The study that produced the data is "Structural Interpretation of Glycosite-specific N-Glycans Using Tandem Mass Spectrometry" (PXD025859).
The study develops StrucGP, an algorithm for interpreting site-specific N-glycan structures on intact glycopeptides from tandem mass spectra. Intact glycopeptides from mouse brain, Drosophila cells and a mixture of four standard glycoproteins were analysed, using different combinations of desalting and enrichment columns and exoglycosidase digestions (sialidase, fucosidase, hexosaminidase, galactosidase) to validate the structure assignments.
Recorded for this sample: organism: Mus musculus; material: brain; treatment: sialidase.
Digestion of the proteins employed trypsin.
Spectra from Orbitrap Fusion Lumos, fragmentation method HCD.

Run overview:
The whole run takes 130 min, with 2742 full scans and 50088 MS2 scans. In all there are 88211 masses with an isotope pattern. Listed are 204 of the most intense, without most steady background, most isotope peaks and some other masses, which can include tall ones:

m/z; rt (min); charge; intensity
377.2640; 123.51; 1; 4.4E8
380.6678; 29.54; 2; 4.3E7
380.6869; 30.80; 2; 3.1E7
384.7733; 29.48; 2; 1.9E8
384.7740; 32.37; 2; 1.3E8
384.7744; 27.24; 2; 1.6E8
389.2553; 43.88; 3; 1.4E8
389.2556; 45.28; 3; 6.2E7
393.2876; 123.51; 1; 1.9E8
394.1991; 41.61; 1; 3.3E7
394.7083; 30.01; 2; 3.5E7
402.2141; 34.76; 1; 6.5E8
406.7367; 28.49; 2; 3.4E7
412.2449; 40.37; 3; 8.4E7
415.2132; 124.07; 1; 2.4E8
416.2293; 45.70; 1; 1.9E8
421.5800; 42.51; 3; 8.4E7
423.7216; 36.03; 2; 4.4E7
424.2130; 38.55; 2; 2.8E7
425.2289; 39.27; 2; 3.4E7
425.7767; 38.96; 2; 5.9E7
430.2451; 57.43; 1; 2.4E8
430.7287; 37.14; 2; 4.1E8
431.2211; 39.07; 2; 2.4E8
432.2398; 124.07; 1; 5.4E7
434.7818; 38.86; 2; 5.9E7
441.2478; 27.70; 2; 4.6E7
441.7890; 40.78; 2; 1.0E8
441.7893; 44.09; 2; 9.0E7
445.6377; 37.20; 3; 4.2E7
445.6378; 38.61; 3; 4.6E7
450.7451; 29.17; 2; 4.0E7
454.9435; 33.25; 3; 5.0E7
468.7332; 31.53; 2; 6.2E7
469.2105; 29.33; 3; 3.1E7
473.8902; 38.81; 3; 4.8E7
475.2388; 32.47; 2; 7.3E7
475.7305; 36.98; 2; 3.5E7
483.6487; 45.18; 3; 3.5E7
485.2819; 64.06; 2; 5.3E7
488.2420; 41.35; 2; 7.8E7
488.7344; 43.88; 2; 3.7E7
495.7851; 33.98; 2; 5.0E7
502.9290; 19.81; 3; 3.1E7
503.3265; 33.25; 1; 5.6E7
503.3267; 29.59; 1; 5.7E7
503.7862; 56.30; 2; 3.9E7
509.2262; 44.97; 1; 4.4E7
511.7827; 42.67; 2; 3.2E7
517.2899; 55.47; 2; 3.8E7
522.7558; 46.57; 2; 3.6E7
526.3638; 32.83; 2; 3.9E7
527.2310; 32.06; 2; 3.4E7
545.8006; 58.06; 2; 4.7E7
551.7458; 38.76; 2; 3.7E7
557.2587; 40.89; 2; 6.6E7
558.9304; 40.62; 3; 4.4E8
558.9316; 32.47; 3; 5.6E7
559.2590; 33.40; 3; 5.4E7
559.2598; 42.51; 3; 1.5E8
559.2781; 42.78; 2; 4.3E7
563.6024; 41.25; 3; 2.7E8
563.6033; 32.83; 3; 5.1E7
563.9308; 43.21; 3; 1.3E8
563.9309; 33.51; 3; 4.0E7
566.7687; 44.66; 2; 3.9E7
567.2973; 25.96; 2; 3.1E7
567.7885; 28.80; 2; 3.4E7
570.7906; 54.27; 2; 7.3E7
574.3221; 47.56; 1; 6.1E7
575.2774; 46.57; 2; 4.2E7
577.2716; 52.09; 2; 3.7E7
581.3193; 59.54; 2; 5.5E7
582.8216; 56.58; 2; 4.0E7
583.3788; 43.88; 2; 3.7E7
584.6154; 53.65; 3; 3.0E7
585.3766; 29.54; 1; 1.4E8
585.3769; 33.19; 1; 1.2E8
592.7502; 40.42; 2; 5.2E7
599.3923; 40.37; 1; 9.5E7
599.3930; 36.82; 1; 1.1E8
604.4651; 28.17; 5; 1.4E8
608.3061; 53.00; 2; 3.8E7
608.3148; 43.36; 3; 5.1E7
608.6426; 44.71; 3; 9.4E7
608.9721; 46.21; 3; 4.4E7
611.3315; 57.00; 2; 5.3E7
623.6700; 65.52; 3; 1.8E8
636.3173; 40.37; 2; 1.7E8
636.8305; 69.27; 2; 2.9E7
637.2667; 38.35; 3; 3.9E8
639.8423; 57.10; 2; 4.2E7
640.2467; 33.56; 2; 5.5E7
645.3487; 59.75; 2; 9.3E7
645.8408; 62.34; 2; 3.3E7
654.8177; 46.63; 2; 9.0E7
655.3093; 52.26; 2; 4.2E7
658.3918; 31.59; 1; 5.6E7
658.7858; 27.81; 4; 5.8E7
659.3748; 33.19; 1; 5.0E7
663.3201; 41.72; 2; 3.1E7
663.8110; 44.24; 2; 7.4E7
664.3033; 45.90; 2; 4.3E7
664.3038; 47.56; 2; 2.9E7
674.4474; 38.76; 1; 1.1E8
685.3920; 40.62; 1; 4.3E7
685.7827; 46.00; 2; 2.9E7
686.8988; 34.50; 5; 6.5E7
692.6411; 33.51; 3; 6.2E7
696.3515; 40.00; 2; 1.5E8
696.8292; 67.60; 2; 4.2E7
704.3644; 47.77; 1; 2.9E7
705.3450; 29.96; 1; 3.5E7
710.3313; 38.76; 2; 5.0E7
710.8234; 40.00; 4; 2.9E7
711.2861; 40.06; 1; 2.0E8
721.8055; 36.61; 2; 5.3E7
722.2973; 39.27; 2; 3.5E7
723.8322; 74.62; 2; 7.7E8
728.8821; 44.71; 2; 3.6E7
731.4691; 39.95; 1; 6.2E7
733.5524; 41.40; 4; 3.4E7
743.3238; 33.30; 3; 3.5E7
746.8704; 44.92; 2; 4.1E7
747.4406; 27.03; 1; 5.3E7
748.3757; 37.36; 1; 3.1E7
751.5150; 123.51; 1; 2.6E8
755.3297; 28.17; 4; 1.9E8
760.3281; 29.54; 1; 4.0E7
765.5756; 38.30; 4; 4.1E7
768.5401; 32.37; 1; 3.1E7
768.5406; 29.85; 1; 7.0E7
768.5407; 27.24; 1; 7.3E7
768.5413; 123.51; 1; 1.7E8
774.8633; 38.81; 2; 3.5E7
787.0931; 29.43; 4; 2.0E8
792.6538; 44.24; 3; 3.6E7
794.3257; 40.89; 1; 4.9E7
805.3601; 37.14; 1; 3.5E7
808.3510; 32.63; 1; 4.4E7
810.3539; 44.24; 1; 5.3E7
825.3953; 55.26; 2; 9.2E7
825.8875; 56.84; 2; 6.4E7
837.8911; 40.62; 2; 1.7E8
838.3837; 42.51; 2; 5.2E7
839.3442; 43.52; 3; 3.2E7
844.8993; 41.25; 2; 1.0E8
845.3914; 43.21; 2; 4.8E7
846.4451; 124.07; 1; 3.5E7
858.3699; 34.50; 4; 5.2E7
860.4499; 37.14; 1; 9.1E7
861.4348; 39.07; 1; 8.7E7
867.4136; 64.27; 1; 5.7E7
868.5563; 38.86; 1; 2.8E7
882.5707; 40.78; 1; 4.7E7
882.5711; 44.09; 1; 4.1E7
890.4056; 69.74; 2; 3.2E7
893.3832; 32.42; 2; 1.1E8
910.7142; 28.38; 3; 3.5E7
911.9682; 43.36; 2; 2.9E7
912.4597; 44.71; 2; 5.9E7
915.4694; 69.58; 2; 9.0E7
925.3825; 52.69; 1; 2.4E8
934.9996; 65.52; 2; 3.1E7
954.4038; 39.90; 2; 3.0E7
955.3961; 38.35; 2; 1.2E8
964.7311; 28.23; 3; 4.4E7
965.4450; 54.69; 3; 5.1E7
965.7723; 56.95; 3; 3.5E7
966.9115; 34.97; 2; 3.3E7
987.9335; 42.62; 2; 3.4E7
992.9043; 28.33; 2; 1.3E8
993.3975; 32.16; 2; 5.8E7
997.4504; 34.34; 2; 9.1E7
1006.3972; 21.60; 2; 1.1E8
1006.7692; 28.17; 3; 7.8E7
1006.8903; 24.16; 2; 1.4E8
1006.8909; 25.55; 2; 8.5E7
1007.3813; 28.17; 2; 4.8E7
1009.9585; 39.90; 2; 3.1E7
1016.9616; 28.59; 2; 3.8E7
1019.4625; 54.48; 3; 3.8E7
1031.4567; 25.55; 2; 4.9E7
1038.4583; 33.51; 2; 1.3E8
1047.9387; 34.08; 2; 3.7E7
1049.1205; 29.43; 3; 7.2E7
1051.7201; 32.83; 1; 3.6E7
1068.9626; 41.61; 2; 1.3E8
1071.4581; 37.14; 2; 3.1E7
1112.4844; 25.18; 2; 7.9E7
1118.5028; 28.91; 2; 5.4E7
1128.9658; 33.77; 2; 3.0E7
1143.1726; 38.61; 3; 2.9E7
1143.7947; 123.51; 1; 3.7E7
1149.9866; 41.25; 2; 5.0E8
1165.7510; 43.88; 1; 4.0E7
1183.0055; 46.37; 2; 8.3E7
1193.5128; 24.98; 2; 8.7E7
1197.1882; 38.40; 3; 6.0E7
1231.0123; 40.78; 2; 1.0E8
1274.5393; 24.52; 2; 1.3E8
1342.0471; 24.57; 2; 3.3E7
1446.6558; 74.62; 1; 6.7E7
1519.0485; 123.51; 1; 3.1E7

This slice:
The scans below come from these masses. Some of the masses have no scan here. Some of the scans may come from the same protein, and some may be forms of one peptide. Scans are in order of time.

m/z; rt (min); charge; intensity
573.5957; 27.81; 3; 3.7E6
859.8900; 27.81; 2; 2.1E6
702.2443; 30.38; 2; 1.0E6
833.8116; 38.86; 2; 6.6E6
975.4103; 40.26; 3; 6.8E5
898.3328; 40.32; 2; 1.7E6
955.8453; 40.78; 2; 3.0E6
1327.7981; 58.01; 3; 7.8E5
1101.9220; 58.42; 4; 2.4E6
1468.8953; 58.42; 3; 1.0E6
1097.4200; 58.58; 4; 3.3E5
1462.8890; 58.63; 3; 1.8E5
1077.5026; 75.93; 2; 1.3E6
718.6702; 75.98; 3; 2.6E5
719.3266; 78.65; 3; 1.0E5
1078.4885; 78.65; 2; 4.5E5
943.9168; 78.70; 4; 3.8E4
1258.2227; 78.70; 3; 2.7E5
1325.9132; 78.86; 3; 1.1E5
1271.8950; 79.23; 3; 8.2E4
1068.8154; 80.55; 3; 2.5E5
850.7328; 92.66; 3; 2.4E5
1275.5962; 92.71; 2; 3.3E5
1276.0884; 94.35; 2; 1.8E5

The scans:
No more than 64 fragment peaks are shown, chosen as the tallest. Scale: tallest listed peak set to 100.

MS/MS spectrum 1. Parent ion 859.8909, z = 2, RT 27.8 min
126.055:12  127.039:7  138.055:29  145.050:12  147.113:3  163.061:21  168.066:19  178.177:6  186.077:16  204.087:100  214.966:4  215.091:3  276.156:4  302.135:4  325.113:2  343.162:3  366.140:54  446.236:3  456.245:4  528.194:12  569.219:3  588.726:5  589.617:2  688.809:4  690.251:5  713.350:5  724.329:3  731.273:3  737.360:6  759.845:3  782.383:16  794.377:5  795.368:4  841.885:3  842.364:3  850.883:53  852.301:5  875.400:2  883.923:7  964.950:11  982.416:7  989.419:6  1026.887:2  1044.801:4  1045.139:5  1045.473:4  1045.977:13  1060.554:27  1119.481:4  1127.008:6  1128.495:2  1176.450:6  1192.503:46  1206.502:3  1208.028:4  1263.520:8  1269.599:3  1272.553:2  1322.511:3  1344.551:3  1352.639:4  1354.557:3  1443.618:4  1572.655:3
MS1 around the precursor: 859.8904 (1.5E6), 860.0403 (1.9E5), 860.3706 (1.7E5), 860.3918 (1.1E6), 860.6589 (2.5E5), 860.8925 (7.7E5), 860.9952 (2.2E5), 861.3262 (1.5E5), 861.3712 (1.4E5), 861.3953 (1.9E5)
Fragment ions:
| m/z | ion |
|---|---|
| 147.113 | y1 |
| 276.156 | y2 |
| 982.416 | y9 |
| 1119.481 | y10 |
| 1206.502 | y11 |
| 1263.520 | y12 |
| 688.809 | y13^2 |
| 724.329 | y14^2 |
| 759.845 | y15^2 |
| 795.368 | y16^2 |
| 343.162 | b4 |
| 456.245 | b5 |
| 737.360 | b8 |
| 794.377 | b9 |
| 1344.551 | b14 |
| 1443.618 | b15 |
| 1572.655 | b16 |
| 850.883 | p-H2O^2 |
Possible identities: {"EAAALGSHGSC[+57.0215]SSEVEK": "99%"}
Protein: V-type proton ATPase subunit G 1 (Atp6v1g1, Q9CR51)

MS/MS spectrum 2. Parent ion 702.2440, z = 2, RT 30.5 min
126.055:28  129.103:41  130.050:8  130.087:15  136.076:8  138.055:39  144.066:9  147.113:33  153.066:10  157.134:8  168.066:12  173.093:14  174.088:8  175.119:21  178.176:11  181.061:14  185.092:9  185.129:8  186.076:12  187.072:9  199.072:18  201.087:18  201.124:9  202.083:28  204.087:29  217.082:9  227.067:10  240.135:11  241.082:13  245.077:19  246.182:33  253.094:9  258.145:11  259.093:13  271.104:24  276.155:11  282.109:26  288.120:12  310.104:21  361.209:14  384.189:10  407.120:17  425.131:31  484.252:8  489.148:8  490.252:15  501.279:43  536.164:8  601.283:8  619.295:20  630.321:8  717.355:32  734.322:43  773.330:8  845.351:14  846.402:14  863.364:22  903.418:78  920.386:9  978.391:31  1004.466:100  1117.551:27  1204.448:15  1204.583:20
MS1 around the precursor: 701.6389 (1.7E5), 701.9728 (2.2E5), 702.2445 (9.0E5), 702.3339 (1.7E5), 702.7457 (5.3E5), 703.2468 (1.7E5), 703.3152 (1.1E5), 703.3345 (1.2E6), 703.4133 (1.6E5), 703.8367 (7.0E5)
Fragment ions:
| m/z | ion |
|---|---|
| 147.113 | y1 |
| 246.182 | y2 |
| 361.209 | y3 |
| 490.252 | y4 |
| 619.295 | y5 |
| 734.322 | y6 |
| 863.364 | y7 |
| 978.391 | y8 |
| 129.103 | y1-H2O |
| 130.087 | y1-NH3 |
| 601.283 | y5-H2O |
| 845.351 | y7-H2O |
| 199.072 | b2-H3PO4 |
| 489.148 | int. EDED |
Possible identities: {"ES[+79.9663]EDEDEEDVK": "99%"}
Protein: Nucleophosmin (Npm1, Q61937)

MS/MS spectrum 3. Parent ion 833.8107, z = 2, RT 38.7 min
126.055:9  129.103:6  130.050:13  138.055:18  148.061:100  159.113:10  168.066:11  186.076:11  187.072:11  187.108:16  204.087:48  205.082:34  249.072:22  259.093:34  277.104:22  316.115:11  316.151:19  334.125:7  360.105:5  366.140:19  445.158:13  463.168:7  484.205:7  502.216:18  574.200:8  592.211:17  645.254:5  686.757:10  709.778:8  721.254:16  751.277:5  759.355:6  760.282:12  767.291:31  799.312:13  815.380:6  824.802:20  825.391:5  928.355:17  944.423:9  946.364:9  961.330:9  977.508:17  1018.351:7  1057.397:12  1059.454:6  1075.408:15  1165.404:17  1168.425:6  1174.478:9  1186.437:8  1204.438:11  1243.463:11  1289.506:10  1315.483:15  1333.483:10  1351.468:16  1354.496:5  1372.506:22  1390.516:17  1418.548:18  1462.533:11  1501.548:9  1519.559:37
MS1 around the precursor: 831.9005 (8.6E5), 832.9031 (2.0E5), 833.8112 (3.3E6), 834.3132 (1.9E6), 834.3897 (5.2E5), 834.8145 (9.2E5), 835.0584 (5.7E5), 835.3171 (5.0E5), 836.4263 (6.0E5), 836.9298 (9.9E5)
Fragment ions:
| m/z | ion |
|---|---|
| 249.072 | y2 |
| 815.380 | b7 |
| 944.423 | b8 |
| 1059.454 | b9 |
| 1174.478 | b10 |
| 1289.506 | b11 |
| 645.254 | b11^2 |
| 1418.548 | b12 |
| 709.778 | b12^2 |
| 767.291 | b13^2 |
| 360.105 | y3-H2O |
| 824.802 | p-H2O^2 |
Possible identities: {"VKLDEDDEDDDEDD": "99%"}
Protein: Nucleophosmin (Npm1, Q61937)

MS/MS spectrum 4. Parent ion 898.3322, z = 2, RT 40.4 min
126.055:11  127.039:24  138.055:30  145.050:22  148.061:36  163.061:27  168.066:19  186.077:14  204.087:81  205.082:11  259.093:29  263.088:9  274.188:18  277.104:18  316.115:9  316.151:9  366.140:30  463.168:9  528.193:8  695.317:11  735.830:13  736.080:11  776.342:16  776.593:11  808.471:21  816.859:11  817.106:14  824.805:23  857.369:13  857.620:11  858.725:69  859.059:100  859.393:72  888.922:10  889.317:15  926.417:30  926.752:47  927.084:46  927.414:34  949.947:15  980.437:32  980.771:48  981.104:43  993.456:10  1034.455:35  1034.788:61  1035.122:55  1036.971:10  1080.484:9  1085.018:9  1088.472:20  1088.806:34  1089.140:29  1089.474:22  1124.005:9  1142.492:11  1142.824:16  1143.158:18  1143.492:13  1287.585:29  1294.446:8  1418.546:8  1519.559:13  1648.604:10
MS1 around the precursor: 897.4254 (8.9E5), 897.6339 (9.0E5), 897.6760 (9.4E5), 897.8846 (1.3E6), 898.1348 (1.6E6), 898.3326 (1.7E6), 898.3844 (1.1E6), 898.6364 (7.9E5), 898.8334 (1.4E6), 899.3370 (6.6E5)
Fragment ions:
| m/z | ion |
|---|---|
| 148.061 | y1 |
| 263.088 | y2 |
| 1418.546 | b12 |
| 1648.604 | b14 |
| 824.805 | b14^2 |
| 926.417 | b8-H2O |
| 927.414 | b8-H2O M+1 |
Possible identities: {"VKLDEDDEDDDEDDE": "60%", "none of these": "40%"}
Protein: Nucleophosmin (Npm1, Q61937), if the peptide is right

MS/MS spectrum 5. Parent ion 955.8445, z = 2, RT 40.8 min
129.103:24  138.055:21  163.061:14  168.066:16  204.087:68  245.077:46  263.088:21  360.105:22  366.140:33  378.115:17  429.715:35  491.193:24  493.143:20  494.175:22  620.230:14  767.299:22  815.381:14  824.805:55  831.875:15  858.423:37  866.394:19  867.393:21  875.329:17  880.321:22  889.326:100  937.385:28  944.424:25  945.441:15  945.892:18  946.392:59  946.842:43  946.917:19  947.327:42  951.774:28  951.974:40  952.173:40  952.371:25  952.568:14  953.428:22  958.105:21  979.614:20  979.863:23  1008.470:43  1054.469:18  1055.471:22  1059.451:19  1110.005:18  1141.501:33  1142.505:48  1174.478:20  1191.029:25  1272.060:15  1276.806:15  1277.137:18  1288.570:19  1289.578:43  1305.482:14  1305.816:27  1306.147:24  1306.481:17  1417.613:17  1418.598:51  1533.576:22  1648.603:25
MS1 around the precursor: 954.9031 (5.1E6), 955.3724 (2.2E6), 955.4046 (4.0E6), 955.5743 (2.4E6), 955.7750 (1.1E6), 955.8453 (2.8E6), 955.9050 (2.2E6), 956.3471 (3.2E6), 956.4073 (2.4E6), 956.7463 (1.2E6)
Against scan 3, the neutral mass is about 244.07 Da heavier. The peaks in common include scan 3's b7, b8, b9 and b10. Moved by the same mass, divided by the ion's charge: scan 3's b11 to 1533.576 (b13 here), b13^2 to 889.326 (b15^2 here), y2 to 493.143 (y4 here).
Fragment ions:
| m/z | ion |
|---|---|
| 263.088 | y2 |
| 378.115 | y3 |
| 493.143 | y4 |
| 815.381 | b7 |
| 944.424 | b8 |
| 1059.451 | b9 |
| 1174.478 | b10 |
| 1533.576 | b13 |
| 1648.603 | b14 |
| 824.805 | b14^2 |
| 889.326 | b15^2 |
| 245.077 | y2-H2O |
| 360.105 | y3-H2O |
| 880.321 | b15-H2O^2 |
| 946.842 | p-H2O^2 |
| 947.327 | p-NH3^2 |
Possible identities: {"VKLDEDDEDDDEDDED": "99%"}
Protein: Nucleophosmin (Npm1, Q61937)

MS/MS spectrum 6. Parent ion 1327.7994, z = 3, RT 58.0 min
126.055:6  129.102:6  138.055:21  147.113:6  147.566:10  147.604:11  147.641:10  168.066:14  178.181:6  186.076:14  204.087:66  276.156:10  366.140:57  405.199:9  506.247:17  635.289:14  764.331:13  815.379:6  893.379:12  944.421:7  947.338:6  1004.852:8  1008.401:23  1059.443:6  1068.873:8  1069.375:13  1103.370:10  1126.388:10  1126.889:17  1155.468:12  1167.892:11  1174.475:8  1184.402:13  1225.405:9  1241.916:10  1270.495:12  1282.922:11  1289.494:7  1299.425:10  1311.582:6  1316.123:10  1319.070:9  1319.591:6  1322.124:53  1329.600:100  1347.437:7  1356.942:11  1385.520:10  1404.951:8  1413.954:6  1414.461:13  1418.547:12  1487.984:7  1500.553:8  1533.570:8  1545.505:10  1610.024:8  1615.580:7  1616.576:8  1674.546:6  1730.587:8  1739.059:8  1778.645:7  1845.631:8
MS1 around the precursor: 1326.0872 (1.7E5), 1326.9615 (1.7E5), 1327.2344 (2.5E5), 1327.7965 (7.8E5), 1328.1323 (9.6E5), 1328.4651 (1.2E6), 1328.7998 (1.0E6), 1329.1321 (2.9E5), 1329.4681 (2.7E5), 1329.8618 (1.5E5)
Against scan 5, this peptide measures about 2070.70 Da heavier. Shared peaks include scan 5's b7, b8, b9, b10 and b13.
Fragment ions:
| m/z | ion |
|---|---|
| 147.113 | y1 |
| 276.156 | y2 |
| 405.199 | y3 |
| 506.247 | y4 |
| 635.289 | y5 |
| 764.331 | y6 |
| 893.379 | y7 |
| 1008.401 | y8 |
| 1155.468 | y9 |
| 1270.495 | y10 |
| 1385.520 | y11 |
| 1500.553 | y12 |
| 1615.580 | y13 |
| 1845.631 | y15 |
| 815.379 | b7 |
| 944.421 | b8 |
| 1059.443 | b9 |
| 1174.475 | b10 |
| 1289.494 | b11 |
| 1418.547 | b12 |
| 1533.570 | b13 |
| 1068.873 | b18^2 |
| 1126.388 | b19^2 |
| 1413.954 | b24^2 |
| 129.102 | y1-H2O |
| 1347.437 | b23-H2O^2 |
| 1404.951 | b24-H2O^2 |
| 1322.124 | p-NH3^3 |
| 1069.375 | b18^2 M+1 |
| 1126.889 | b19^2 M+1 |
| 1414.461 | b24^2 M+1 |
| 1616.576 | y13 M+1 |
Possible identities: {"VKLDEDDEDDDEDDEDDEDDDDDDFDEEETEEK": "99%"}
Protein: Nucleophosmin (Npm1, Q61937)

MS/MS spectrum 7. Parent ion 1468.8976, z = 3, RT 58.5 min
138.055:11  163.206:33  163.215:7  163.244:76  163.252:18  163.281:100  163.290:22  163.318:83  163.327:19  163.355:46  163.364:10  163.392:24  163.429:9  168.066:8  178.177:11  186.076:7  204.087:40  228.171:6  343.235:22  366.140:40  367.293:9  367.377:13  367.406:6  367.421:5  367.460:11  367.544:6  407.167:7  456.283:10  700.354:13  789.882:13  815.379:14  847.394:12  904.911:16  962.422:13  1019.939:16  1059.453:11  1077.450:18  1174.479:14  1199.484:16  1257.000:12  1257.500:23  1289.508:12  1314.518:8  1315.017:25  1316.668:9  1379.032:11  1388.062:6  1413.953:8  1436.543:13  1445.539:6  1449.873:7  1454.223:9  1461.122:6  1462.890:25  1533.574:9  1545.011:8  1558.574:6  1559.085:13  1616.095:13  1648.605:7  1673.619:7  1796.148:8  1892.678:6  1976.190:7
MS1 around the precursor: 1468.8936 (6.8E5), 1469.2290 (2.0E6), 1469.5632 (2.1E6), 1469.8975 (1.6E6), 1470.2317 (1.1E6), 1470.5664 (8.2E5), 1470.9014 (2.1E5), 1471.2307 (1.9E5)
Against scan 6, the neutral mass is about 423.29 Da heavier. The peaks in common include scan 6's b7, b9, b10, b11, b13 and b24^2. Moved by the same mass: that scan's y7 to 1316.668 (y11 here).
Fragment ions:
| m/z | ion |
|---|---|
| 343.235 | y3 |
| 1316.668 | y11 |
| 789.882 | y13^2 |
| 847.394 | y14^2 |
| 904.911 | y15^2 |
| 962.422 | y16^2 |
| 1019.939 | y17^2 |
| 1077.450 | y18^2 |
| 1199.484 | y20^2 |
| 1257.000 | y21^2 |
| 1314.518 | y22^2 |
| 1379.032 | y23^2 |
| 1436.543 | y24^2 |
| 1558.574 | y26^2 |
| 1616.095 | y27^2 |
| 1673.619 | y28^2 |
| 228.171 | b2 |
| 456.283 | b4 |
| 700.354 | b6 |
| 815.379 | b7 |
| 1059.453 | b9 |
| 1174.479 | b10 |
| 1289.508 | b11 |
| 1533.574 | b13 |
| 1648.605 | b14 |
| 1892.678 | b16 |
| 1413.953 | b24^2 |
| 1545.011 | b26^2 |
| 1462.890 | p-H2O^3 |
| 1257.500 | y21^2 M+1 |
| 1559.085 | y26^2 M+1 |
Possible identities: {"VKLDEDDEDDDEDDEDDEDDDDDDFDEEETEEKVPVK": "99%"}
Protein: Nucleophosmin (Npm1, Q61937)

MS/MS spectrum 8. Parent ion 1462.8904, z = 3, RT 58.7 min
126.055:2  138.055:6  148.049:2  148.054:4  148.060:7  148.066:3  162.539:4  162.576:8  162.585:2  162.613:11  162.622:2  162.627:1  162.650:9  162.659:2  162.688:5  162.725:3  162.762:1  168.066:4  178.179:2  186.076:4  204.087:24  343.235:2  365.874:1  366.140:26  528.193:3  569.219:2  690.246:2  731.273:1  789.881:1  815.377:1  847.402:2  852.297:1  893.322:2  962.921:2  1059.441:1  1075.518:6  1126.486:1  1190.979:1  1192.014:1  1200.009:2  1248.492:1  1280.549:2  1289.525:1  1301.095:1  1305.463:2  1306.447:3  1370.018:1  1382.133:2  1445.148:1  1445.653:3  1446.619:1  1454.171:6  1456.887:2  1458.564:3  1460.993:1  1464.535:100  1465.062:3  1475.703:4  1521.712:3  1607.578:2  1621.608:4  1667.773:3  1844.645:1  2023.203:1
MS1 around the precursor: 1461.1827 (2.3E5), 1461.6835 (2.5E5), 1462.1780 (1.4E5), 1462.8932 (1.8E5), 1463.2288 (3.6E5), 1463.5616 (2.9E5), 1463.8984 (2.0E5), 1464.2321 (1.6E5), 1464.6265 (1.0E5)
Fragment ions: no ion series assigned
Possible identities: no confident match

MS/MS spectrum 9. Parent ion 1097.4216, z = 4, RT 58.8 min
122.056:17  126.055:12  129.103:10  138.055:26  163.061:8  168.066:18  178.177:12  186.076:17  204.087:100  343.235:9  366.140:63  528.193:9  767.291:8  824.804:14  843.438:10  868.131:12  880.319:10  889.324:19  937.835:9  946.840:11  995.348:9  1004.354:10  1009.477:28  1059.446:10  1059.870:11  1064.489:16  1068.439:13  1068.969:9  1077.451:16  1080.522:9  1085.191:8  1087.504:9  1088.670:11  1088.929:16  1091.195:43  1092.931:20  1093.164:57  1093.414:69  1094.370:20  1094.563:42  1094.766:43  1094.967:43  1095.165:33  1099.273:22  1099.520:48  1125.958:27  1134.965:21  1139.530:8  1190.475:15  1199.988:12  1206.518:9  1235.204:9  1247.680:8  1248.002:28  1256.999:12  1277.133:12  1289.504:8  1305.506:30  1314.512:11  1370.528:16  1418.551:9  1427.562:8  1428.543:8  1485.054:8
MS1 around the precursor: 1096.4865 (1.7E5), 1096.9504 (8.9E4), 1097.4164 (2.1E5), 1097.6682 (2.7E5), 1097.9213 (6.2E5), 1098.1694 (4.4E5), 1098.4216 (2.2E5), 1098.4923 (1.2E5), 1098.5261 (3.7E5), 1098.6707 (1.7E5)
Fragment ions: no ion series assigned
Possible identities: none found

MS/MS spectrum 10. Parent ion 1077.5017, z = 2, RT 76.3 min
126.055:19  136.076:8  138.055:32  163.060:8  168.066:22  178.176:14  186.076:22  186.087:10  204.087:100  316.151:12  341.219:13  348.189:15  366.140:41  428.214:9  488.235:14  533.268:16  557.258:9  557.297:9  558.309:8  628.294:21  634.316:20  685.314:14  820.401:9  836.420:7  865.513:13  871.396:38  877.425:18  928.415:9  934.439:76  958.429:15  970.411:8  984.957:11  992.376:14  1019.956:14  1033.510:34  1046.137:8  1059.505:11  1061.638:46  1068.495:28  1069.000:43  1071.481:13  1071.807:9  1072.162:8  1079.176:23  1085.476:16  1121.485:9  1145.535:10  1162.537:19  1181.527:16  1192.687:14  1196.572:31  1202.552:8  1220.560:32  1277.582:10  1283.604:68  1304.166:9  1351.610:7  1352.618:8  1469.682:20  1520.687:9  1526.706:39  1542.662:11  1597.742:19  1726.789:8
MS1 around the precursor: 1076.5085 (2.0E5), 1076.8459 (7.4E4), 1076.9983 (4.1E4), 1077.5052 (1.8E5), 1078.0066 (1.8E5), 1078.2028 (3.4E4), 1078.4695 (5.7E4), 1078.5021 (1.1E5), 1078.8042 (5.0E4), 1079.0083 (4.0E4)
Fragment ions:
| m/z | ion |
|---|---|
| 348.189 | y4 |
| 533.268 | y6 |
| 634.316 | y7 |
| 820.401 | y8 |
| 877.425 | y9 |
| 934.439 | y10 |
| 1033.510 | y11 |
| 1196.572 | y12 |
| 1283.604 | y13 |
| 1469.682 | y14 |
| 1526.706 | y15 |
| 1597.742 | y16 |
| 1726.789 | y17 |
| 928.415 | y18^2 |
| 984.957 | y19^2 |
| 186.087 | b2 |
| 428.214 | b4 |
| 557.258 | b5 |
| 628.294 | b6 |
| 685.314 | b7 |
| 871.396 | b8 |
| 958.429 | b9 |
| 1121.485 | b10 |
| 1220.560 | b11 |
| 1277.582 | b12 |
| 1520.687 | b14 |
| 1202.552 | b11-H2O |
| 1068.495 | p-H2O^2 |
| 136.076 | imm Y |
| 1069.000 | p-H2O^2 M+1 |
Possible identities: {"GQIEEAGWSYVGGWTGQGGSK": "99%"}
Protein: ATP-dependent 6-phosphofructokinase, muscle type (Pfkm, P47857)

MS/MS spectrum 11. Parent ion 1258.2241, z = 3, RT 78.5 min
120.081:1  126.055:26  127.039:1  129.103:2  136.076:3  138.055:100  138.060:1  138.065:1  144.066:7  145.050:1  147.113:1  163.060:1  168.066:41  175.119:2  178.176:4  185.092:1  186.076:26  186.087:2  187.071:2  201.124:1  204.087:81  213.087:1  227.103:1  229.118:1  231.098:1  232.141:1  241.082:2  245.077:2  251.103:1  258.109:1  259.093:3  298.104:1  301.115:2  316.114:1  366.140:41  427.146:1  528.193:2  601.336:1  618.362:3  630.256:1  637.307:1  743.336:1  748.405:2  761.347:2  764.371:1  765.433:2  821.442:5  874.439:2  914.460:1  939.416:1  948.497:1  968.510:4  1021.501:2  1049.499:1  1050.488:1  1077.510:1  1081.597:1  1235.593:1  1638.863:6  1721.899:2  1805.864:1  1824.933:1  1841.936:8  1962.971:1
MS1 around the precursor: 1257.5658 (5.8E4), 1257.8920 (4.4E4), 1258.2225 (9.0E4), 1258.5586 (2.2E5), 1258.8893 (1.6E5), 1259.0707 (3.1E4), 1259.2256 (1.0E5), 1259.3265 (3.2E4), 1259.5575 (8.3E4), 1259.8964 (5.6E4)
Fragment ions:
| m/z | ion |
|---|---|
| 147.113 | y1 |
| 618.362 | y5 |
| 765.433 | y6 |
| 761.347 | b7 |
| 874.439 | b8 |
| 1021.501 | b9 |
| 129.103 | y1-H2O |
| 601.336 | y5-NH3 |
| 748.405 | y6-NH3 |
| 630.256 | b6-H2O |
| 743.336 | b7-H2O |
| 138.055 | oxonium HexNAc fragment |
| 144.066 | oxonium HexNAc fragment |
| 168.066 | oxonium HexNAc-2H2O |
| 186.076 | oxonium HexNAc-H2O |
| 204.087 | oxonium HexNAc |
| 366.140 | oxonium HexHexNAc |
| 528.193 | oxonium Hex2HexNAc |
| 1638.863 | Y0 |
| 1841.936 | Y1 |
| 258.109 | int. QE |
| 120.081 | imm F |
Possible identities: {"MTQESALIFPFLNK, glycosylated (about 2134 Da of glycan, composition uncertain)": "90%"}
Protein: Cell adhesion molecule 3 (Cadm3, Q99N28)

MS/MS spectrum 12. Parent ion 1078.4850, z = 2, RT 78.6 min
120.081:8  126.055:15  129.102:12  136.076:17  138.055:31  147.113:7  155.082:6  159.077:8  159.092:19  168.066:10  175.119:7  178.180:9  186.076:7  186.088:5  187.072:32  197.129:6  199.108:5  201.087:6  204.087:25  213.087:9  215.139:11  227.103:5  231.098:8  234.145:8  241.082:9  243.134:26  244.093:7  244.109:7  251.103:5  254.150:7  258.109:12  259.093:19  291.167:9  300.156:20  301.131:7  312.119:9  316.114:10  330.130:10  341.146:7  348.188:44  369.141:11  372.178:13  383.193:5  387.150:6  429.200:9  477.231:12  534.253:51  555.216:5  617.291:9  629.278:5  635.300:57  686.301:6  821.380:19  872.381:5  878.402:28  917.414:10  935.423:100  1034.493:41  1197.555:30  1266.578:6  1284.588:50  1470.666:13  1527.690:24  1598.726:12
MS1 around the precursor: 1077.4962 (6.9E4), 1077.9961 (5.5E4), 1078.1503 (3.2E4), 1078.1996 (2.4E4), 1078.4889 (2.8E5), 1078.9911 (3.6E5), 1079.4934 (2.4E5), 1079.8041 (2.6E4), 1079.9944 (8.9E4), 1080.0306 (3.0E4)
Fragment ions:
| m/z | ion |
|---|---|
| 147.113 | y1 |
| 234.145 | y2 |
| 291.167 | y3 |
| 348.188 | y4 |
| 477.231 | y5 |
| 534.253 | y6 |
| 635.300 | y7 |
| 821.380 | y8 |
| 878.402 | y9 |
| 935.423 | y10 |
| 1034.493 | y11 |
| 1197.555 | y12 |
| 1284.588 | y13 |
| 1470.666 | y14 |
| 1527.690 | y15 |
| 1598.726 | y16 |
| 187.072 | b2 |
| 300.156 | b3 |
| 429.200 | b4 |
| 629.278 | b6 |
| 686.301 | b7 |
| 872.381 | b8 |
| 129.102 | y1-H2O |
| 617.291 | y7-H2O |
| 917.414 | y10-H2O |
| 1266.578 | y13-H2O |
| 159.077 | a2 |
| 201.087 | int. EA |
| 215.139 | int. Q[+0.9840]I-CO |
| 231.098 | int. EE-CO |
| 241.082 | int. EE-H2O |
| 243.134 | int. Q[+0.9840]I |
| 244.093 | int. GQ[+0.9840]G |
| 244.109 | int. GW |
| 251.103 | int. SY |
| 258.109 | int. EAG |
| 259.093 | int. EE |
| 301.131 | int. GGW |
| 312.119 | int. EEA-H2O |
| 330.130 | int. EEA |
| 372.178 | int. Q[+0.9840]IE |
| 387.150 | int. EEAG |
| 136.076 | imm Y |
| 159.092 | imm W |
Possible identities: {"GQ[+0.9840]IEEAGWSYVGGWTGQ[+0.9840]GGSK": "98%"}
Protein: ATP-dependent 6-phosphofructokinase, muscle type (Pfkm, P47857)

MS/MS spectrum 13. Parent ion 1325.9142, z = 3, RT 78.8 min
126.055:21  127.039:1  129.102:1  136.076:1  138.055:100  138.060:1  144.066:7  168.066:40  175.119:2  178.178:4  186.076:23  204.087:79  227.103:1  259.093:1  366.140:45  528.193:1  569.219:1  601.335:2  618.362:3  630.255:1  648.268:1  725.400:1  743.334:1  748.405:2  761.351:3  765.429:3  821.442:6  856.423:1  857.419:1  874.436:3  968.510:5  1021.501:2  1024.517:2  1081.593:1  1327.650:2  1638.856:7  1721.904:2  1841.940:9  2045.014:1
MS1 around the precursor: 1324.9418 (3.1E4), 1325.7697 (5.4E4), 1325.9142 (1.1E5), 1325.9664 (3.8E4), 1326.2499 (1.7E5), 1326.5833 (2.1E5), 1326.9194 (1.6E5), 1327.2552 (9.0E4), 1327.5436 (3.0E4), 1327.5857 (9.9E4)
Fragment ions:
| m/z | ion |
|---|---|
| 618.362 | y5 |
| 765.429 | y6 |
| 648.268 | b6 |
| 761.351 | b7 |
| 874.436 | b8 |
| 1021.501 | b9 |
| 129.102 | y1-H2O |
| 601.335 | y5-NH3 |
| 748.405 | y6-NH3 |
| 630.255 | b6-H2O |
| 743.334 | b7-H2O |
| 856.423 | b8-H2O |
| 138.055 | oxonium HexNAc fragment |
| 144.066 | oxonium HexNAc fragment |
| 168.066 | oxonium HexNAc-2H2O |
| 186.076 | oxonium HexNAc-H2O |
| 204.087 | oxonium HexNAc |
| 366.140 | oxonium HexHexNAc |
| 528.193 | oxonium Hex2HexNAc |
| 1638.856 | Y0 |
| 1841.940 | Y1 |
| 2045.014 | Y2 |
| 857.419 | b8-H2O M+1 |
Possible identities: {"MTQESALIFPFLNK with an N-glycan of about 2337 Da, composition not settled": "90%"}
Protein: Cell adhesion molecule 3 (Cadm3, Q99N28)

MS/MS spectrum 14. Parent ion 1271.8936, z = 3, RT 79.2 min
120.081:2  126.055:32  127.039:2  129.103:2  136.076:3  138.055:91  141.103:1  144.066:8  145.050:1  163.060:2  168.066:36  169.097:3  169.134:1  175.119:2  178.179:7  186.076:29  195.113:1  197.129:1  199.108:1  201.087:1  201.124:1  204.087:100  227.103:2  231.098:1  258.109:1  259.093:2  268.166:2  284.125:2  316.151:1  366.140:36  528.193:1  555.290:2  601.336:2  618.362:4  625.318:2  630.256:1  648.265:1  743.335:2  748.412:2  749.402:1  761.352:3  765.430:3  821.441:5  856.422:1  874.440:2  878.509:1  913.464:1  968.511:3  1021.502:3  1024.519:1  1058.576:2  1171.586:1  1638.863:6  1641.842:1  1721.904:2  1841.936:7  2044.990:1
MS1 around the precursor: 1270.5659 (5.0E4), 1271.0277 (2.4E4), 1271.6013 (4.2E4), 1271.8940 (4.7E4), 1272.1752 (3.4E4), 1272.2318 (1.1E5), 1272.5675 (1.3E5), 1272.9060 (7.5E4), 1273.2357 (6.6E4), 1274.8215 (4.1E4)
Fragment ions:
| m/z | ion |
|---|---|
| 618.362 | y5 |
| 765.430 | y6 |
| 878.509 | y7 |
| 648.265 | b6 |
| 761.352 | b7 |
| 874.440 | b8 |
| 1021.502 | b9 |
| 129.103 | y1-H2O |
| 601.336 | y5-NH3 |
| 748.412 | y6-NH3 |
| 630.256 | b6-H2O |
| 743.335 | b7-H2O |
| 856.422 | b8-H2O |
| 138.055 | oxonium HexNAc fragment |
| 144.066 | oxonium HexNAc fragment |
| 168.066 | oxonium HexNAc-2H2O |
| 186.076 | oxonium HexNAc-H2O |
| 204.087 | oxonium HexNAc |
| 366.140 | oxonium HexHexNAc |
| 528.193 | oxonium Hex2HexNAc |
| 1638.863 | Y0 |
| 1841.936 | Y1 |
| 258.109 | int. QE |
| 120.081 | imm F |
Possible identities: {"MTQESALIFPFLNK carrying about 2175 Da of N-glycan of unsettled composition": "90%"}
Protein: Cell adhesion molecule 3 (Cadm3, Q99N28)

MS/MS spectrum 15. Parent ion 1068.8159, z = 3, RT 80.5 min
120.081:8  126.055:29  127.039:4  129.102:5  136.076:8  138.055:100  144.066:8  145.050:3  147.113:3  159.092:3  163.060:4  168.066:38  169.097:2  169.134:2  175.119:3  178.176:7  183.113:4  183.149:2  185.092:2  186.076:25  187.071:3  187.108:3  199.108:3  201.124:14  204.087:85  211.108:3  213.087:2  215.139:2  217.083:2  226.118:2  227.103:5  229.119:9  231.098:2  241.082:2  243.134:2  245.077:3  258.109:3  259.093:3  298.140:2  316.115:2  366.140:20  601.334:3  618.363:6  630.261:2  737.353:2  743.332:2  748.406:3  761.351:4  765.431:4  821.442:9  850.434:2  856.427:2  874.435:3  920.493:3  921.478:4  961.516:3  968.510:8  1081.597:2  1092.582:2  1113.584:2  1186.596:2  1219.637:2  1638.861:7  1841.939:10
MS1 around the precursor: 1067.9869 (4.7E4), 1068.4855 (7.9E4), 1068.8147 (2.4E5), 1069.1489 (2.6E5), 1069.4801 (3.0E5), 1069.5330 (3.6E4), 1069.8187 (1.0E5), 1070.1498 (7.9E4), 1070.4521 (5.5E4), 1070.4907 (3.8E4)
Fragment ions:
| m/z | ion |
|---|---|
| 147.113 | y1 |
| 618.363 | y5 |
| 765.431 | y6 |
| 761.351 | b7 |
| 874.435 | b8 |
| 129.102 | y1-H2O |
| 601.334 | y5-NH3 |
| 748.406 | y6-NH3 |
| 630.261 | b6-H2O |
| 856.427 | b8-H2O |
| 138.055 | oxonium HexNAc fragment |
| 144.066 | oxonium HexNAc fragment |
| 168.066 | oxonium HexNAc-2H2O |
| 186.076 | oxonium HexNAc-H2O |
| 204.087 | oxonium HexNAc |
| 366.140 | oxonium HexHexNAc |
| 921.478 | Y1^2 |
| 1638.861 | Y0 |
| 1841.939 | Y1 |
| 217.083 | int. ES |
| 258.109 | int. QE |
| 120.081 | imm F |
Possible identities: {"MTQESALIFPFLNK plus an N-glycan near 1566 Da; its composition is open": "90%"}
Protein: Cell adhesion molecule 3 (Cadm3, Q99N28)

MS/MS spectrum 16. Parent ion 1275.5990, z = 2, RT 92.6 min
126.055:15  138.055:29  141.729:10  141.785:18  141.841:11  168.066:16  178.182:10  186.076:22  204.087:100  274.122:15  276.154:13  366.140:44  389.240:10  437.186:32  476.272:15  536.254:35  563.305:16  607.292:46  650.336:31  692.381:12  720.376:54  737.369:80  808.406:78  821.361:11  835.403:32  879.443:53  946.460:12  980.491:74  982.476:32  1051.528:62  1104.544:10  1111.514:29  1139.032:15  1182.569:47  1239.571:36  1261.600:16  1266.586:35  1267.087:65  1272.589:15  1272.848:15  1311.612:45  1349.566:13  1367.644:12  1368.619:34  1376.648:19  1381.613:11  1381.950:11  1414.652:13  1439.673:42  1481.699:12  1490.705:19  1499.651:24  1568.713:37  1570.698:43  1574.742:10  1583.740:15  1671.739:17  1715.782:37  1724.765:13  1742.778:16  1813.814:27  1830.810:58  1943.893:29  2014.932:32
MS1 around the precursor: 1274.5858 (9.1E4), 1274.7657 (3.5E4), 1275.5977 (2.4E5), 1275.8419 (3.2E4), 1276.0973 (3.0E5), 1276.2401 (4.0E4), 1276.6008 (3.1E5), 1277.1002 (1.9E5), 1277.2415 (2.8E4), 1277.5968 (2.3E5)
Fragment ions:
| m/z | ion |
|---|---|
| 276.154 | y2 |
| 389.240 | y3 |
| 476.272 | y4 |
| 563.305 | y5 |
| 650.336 | y6 |
| 737.369 | y7 |
| 808.406 | y8 |
| 879.443 | y9 |
| 980.491 | y10 |
| 1051.528 | y11 |
| 1182.569 | y12 |
| 1311.612 | y13 |
| 1439.673 | y14 |
| 1568.713 | y15 |
| 1715.782 | y16 |
| 1830.810 | y17 |
| 1943.893 | y18 |
| 2014.932 | y19 |
| 1139.032 | y21^2 |
| 274.122 | b2 |
| 437.186 | b3 |
| 536.254 | b4 |
| 607.292 | b5 |
| 720.376 | b6 |
| 835.403 | b7 |
| 982.476 | b8 |
| 1111.514 | b9 |
| 1239.571 | b10 |
| 1368.619 | b11 |
| 1499.651 | b12 |
| 1570.698 | b13 |
| 1671.739 | b14 |
| 1742.778 | b15 |
| 1813.814 | b16 |
| 1724.765 | b15-H2O |
| 692.381 | a6 |
| 1266.586 | p-H2O^2 |
| 1267.087 | p-NH3^2 |
Possible identities: {"LC[+57.0215]YVALDFEQEMATAASSSSLEK": "99%"}
Protein: Actin, cytoplasmic 2 (Actg1, P63260) (or a close relative)

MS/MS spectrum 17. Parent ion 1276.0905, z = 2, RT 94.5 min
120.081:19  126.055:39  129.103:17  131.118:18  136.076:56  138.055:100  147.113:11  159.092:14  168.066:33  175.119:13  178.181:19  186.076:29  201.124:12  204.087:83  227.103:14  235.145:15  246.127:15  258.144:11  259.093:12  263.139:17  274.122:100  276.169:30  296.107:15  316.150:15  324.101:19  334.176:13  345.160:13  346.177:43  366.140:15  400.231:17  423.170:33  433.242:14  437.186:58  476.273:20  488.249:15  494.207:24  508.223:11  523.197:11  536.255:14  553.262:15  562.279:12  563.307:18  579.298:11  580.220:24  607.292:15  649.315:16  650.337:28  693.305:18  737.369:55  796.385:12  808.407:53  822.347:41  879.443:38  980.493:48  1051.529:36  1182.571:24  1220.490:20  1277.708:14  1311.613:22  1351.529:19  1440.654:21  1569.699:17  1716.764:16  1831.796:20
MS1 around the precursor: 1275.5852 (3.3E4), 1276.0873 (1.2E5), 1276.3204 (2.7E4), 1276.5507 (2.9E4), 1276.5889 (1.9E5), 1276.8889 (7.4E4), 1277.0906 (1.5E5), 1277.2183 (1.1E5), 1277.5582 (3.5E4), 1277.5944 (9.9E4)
Compared with scan 16, this peptide measures about 0.98 Da heavier. The peaks in common include scan 16's y6, y7, y8, y9, y10, y11, y12 and y13. Moved by the same mass: that scan's y14 to 1440.654, y15 to 1569.699, y16 to 1716.764, y17 to 1831.796.
Fragment ions:
| m/z | ion |
|---|---|
| 147.113 | y1 |
| 476.273 | y4 |
| 563.307 | y5 |
| 650.337 | y6 |
| 737.369 | y7 |
| 808.407 | y8 |
| 879.443 | y9 |
| 980.493 | y10 |
| 1051.529 | y11 |
| 1182.571 | y12 |
| 1311.613 | y13 |
| 1440.654 | y14 |
| 1569.699 | y15 |
| 1716.764 | y16 |
| 1831.796 | y17 |
| 274.122 | b2 |
| 437.186 | b3 |
| 536.255 | b4 |
| 607.292 | b5 |
| 129.103 | y1-H2O |
| 258.144 | y2-H2O |
| 246.127 | a2 |
| 579.298 | a5 |
| 201.124 | int. SL |
| 235.145 | int. YV-CO |
| 259.093 | int. EQ[+0.9840] |
| 263.139 | int. YV |
| 296.107 | int. C[+57.0215]Y-CO |
| 324.101 | int. C[+57.0215]Y |
| 334.176 | int. YVA |
| 423.170 | int. C[+57.0215]YV |
| 494.207 | int. C[+57.0215]YVA |
| 120.081 | imm F |
| 136.076 | imm Y |
Possible identities: {"LC[+57.0215]YVALDFEQ[+0.9840]EMATAASSSSLEK": "99%"}
Protein: Actin, cytoplasmic 2 (Actg1, P63260) (or a close relative)

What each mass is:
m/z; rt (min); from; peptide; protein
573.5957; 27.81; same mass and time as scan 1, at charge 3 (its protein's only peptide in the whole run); EAAALGSHGSC[+57.0215]SSEVEK; Atp6v1g1 (rests on one peptide)
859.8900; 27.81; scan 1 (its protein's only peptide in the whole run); EAAALGSHGSC[+57.0215]SSEVEK; Atp6v1g1 (rests on one peptide)
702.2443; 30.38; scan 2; ES[+79.9663]EDEDEEDVK; Npm1
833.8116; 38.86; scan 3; VKLDEDDEDDDEDD; Npm1
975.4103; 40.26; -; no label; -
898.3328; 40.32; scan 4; VKLDEDDEDDDEDDE (uncertain); Npm1, if the peptide is right
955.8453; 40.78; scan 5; VKLDEDDEDDDEDDED; Npm1
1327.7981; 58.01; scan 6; VKLDEDDEDDDEDDEDDEDDDDDDFDEEETEEK; Npm1
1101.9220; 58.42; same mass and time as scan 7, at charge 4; VKLDEDDEDDDEDDEDDEDDDDDDFDEEETEEKVPVK; Npm1
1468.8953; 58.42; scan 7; VKLDEDDEDDDEDDEDDEDDDDDDFDEEETEEKVPVK; Npm1
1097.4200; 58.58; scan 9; no label; -
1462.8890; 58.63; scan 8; no label; -
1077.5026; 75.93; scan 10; GQIEEAGWSYVGGWTGQGGSK; Pfkm
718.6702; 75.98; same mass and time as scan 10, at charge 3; GQIEEAGWSYVGGWTGQGGSK; Pfkm
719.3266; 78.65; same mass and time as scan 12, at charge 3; GQ[+0.9840]IEEAGWSYVGGWTGQ[+0.9840]GGSK; Pfkm
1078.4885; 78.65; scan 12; GQ[+0.9840]IEEAGWSYVGGWTGQ[+0.9840]GGSK; Pfkm
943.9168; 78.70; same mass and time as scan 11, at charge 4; MTQESALIFPFLNK with an N-glycan of about 2134 Da, composition not settled; Cadm3
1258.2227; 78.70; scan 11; MTQESALIFPFLNK, glycosylated (about 2134 Da of glycan, composition uncertain); Cadm3
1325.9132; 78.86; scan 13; MTQESALIFPFLNK carrying about 2337 Da of N-glycan of unsettled composition; Cadm3
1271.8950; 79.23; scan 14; MTQESALIFPFLNK plus an N-glycan near 2175 Da; its composition is open; Cadm3
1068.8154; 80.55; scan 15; MTQESALIFPFLNK plus an N-glycan near 1566 Da; its composition is open; Cadm3
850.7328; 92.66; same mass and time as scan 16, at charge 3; LC[+57.0215]YVALDFEQEMATAASSSSLEK; Actg1 (or a close relative)
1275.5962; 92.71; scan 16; LC[+57.0215]YVALDFEQEMATAASSSSLEK; Actg1 (or a close relative)
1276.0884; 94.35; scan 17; LC[+57.0215]YVALDFEQ[+0.9840]EMATAASSSSLEK; Actg1 (or a close relative)

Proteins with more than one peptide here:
- Scans 2, 3, 5, 6 and 7: 5 peptides of Nucleophosmin (Npm1, Q61937). These scans cover residues 124-134 and 156-192 of its 292 residues. Scan 4 may belong here too.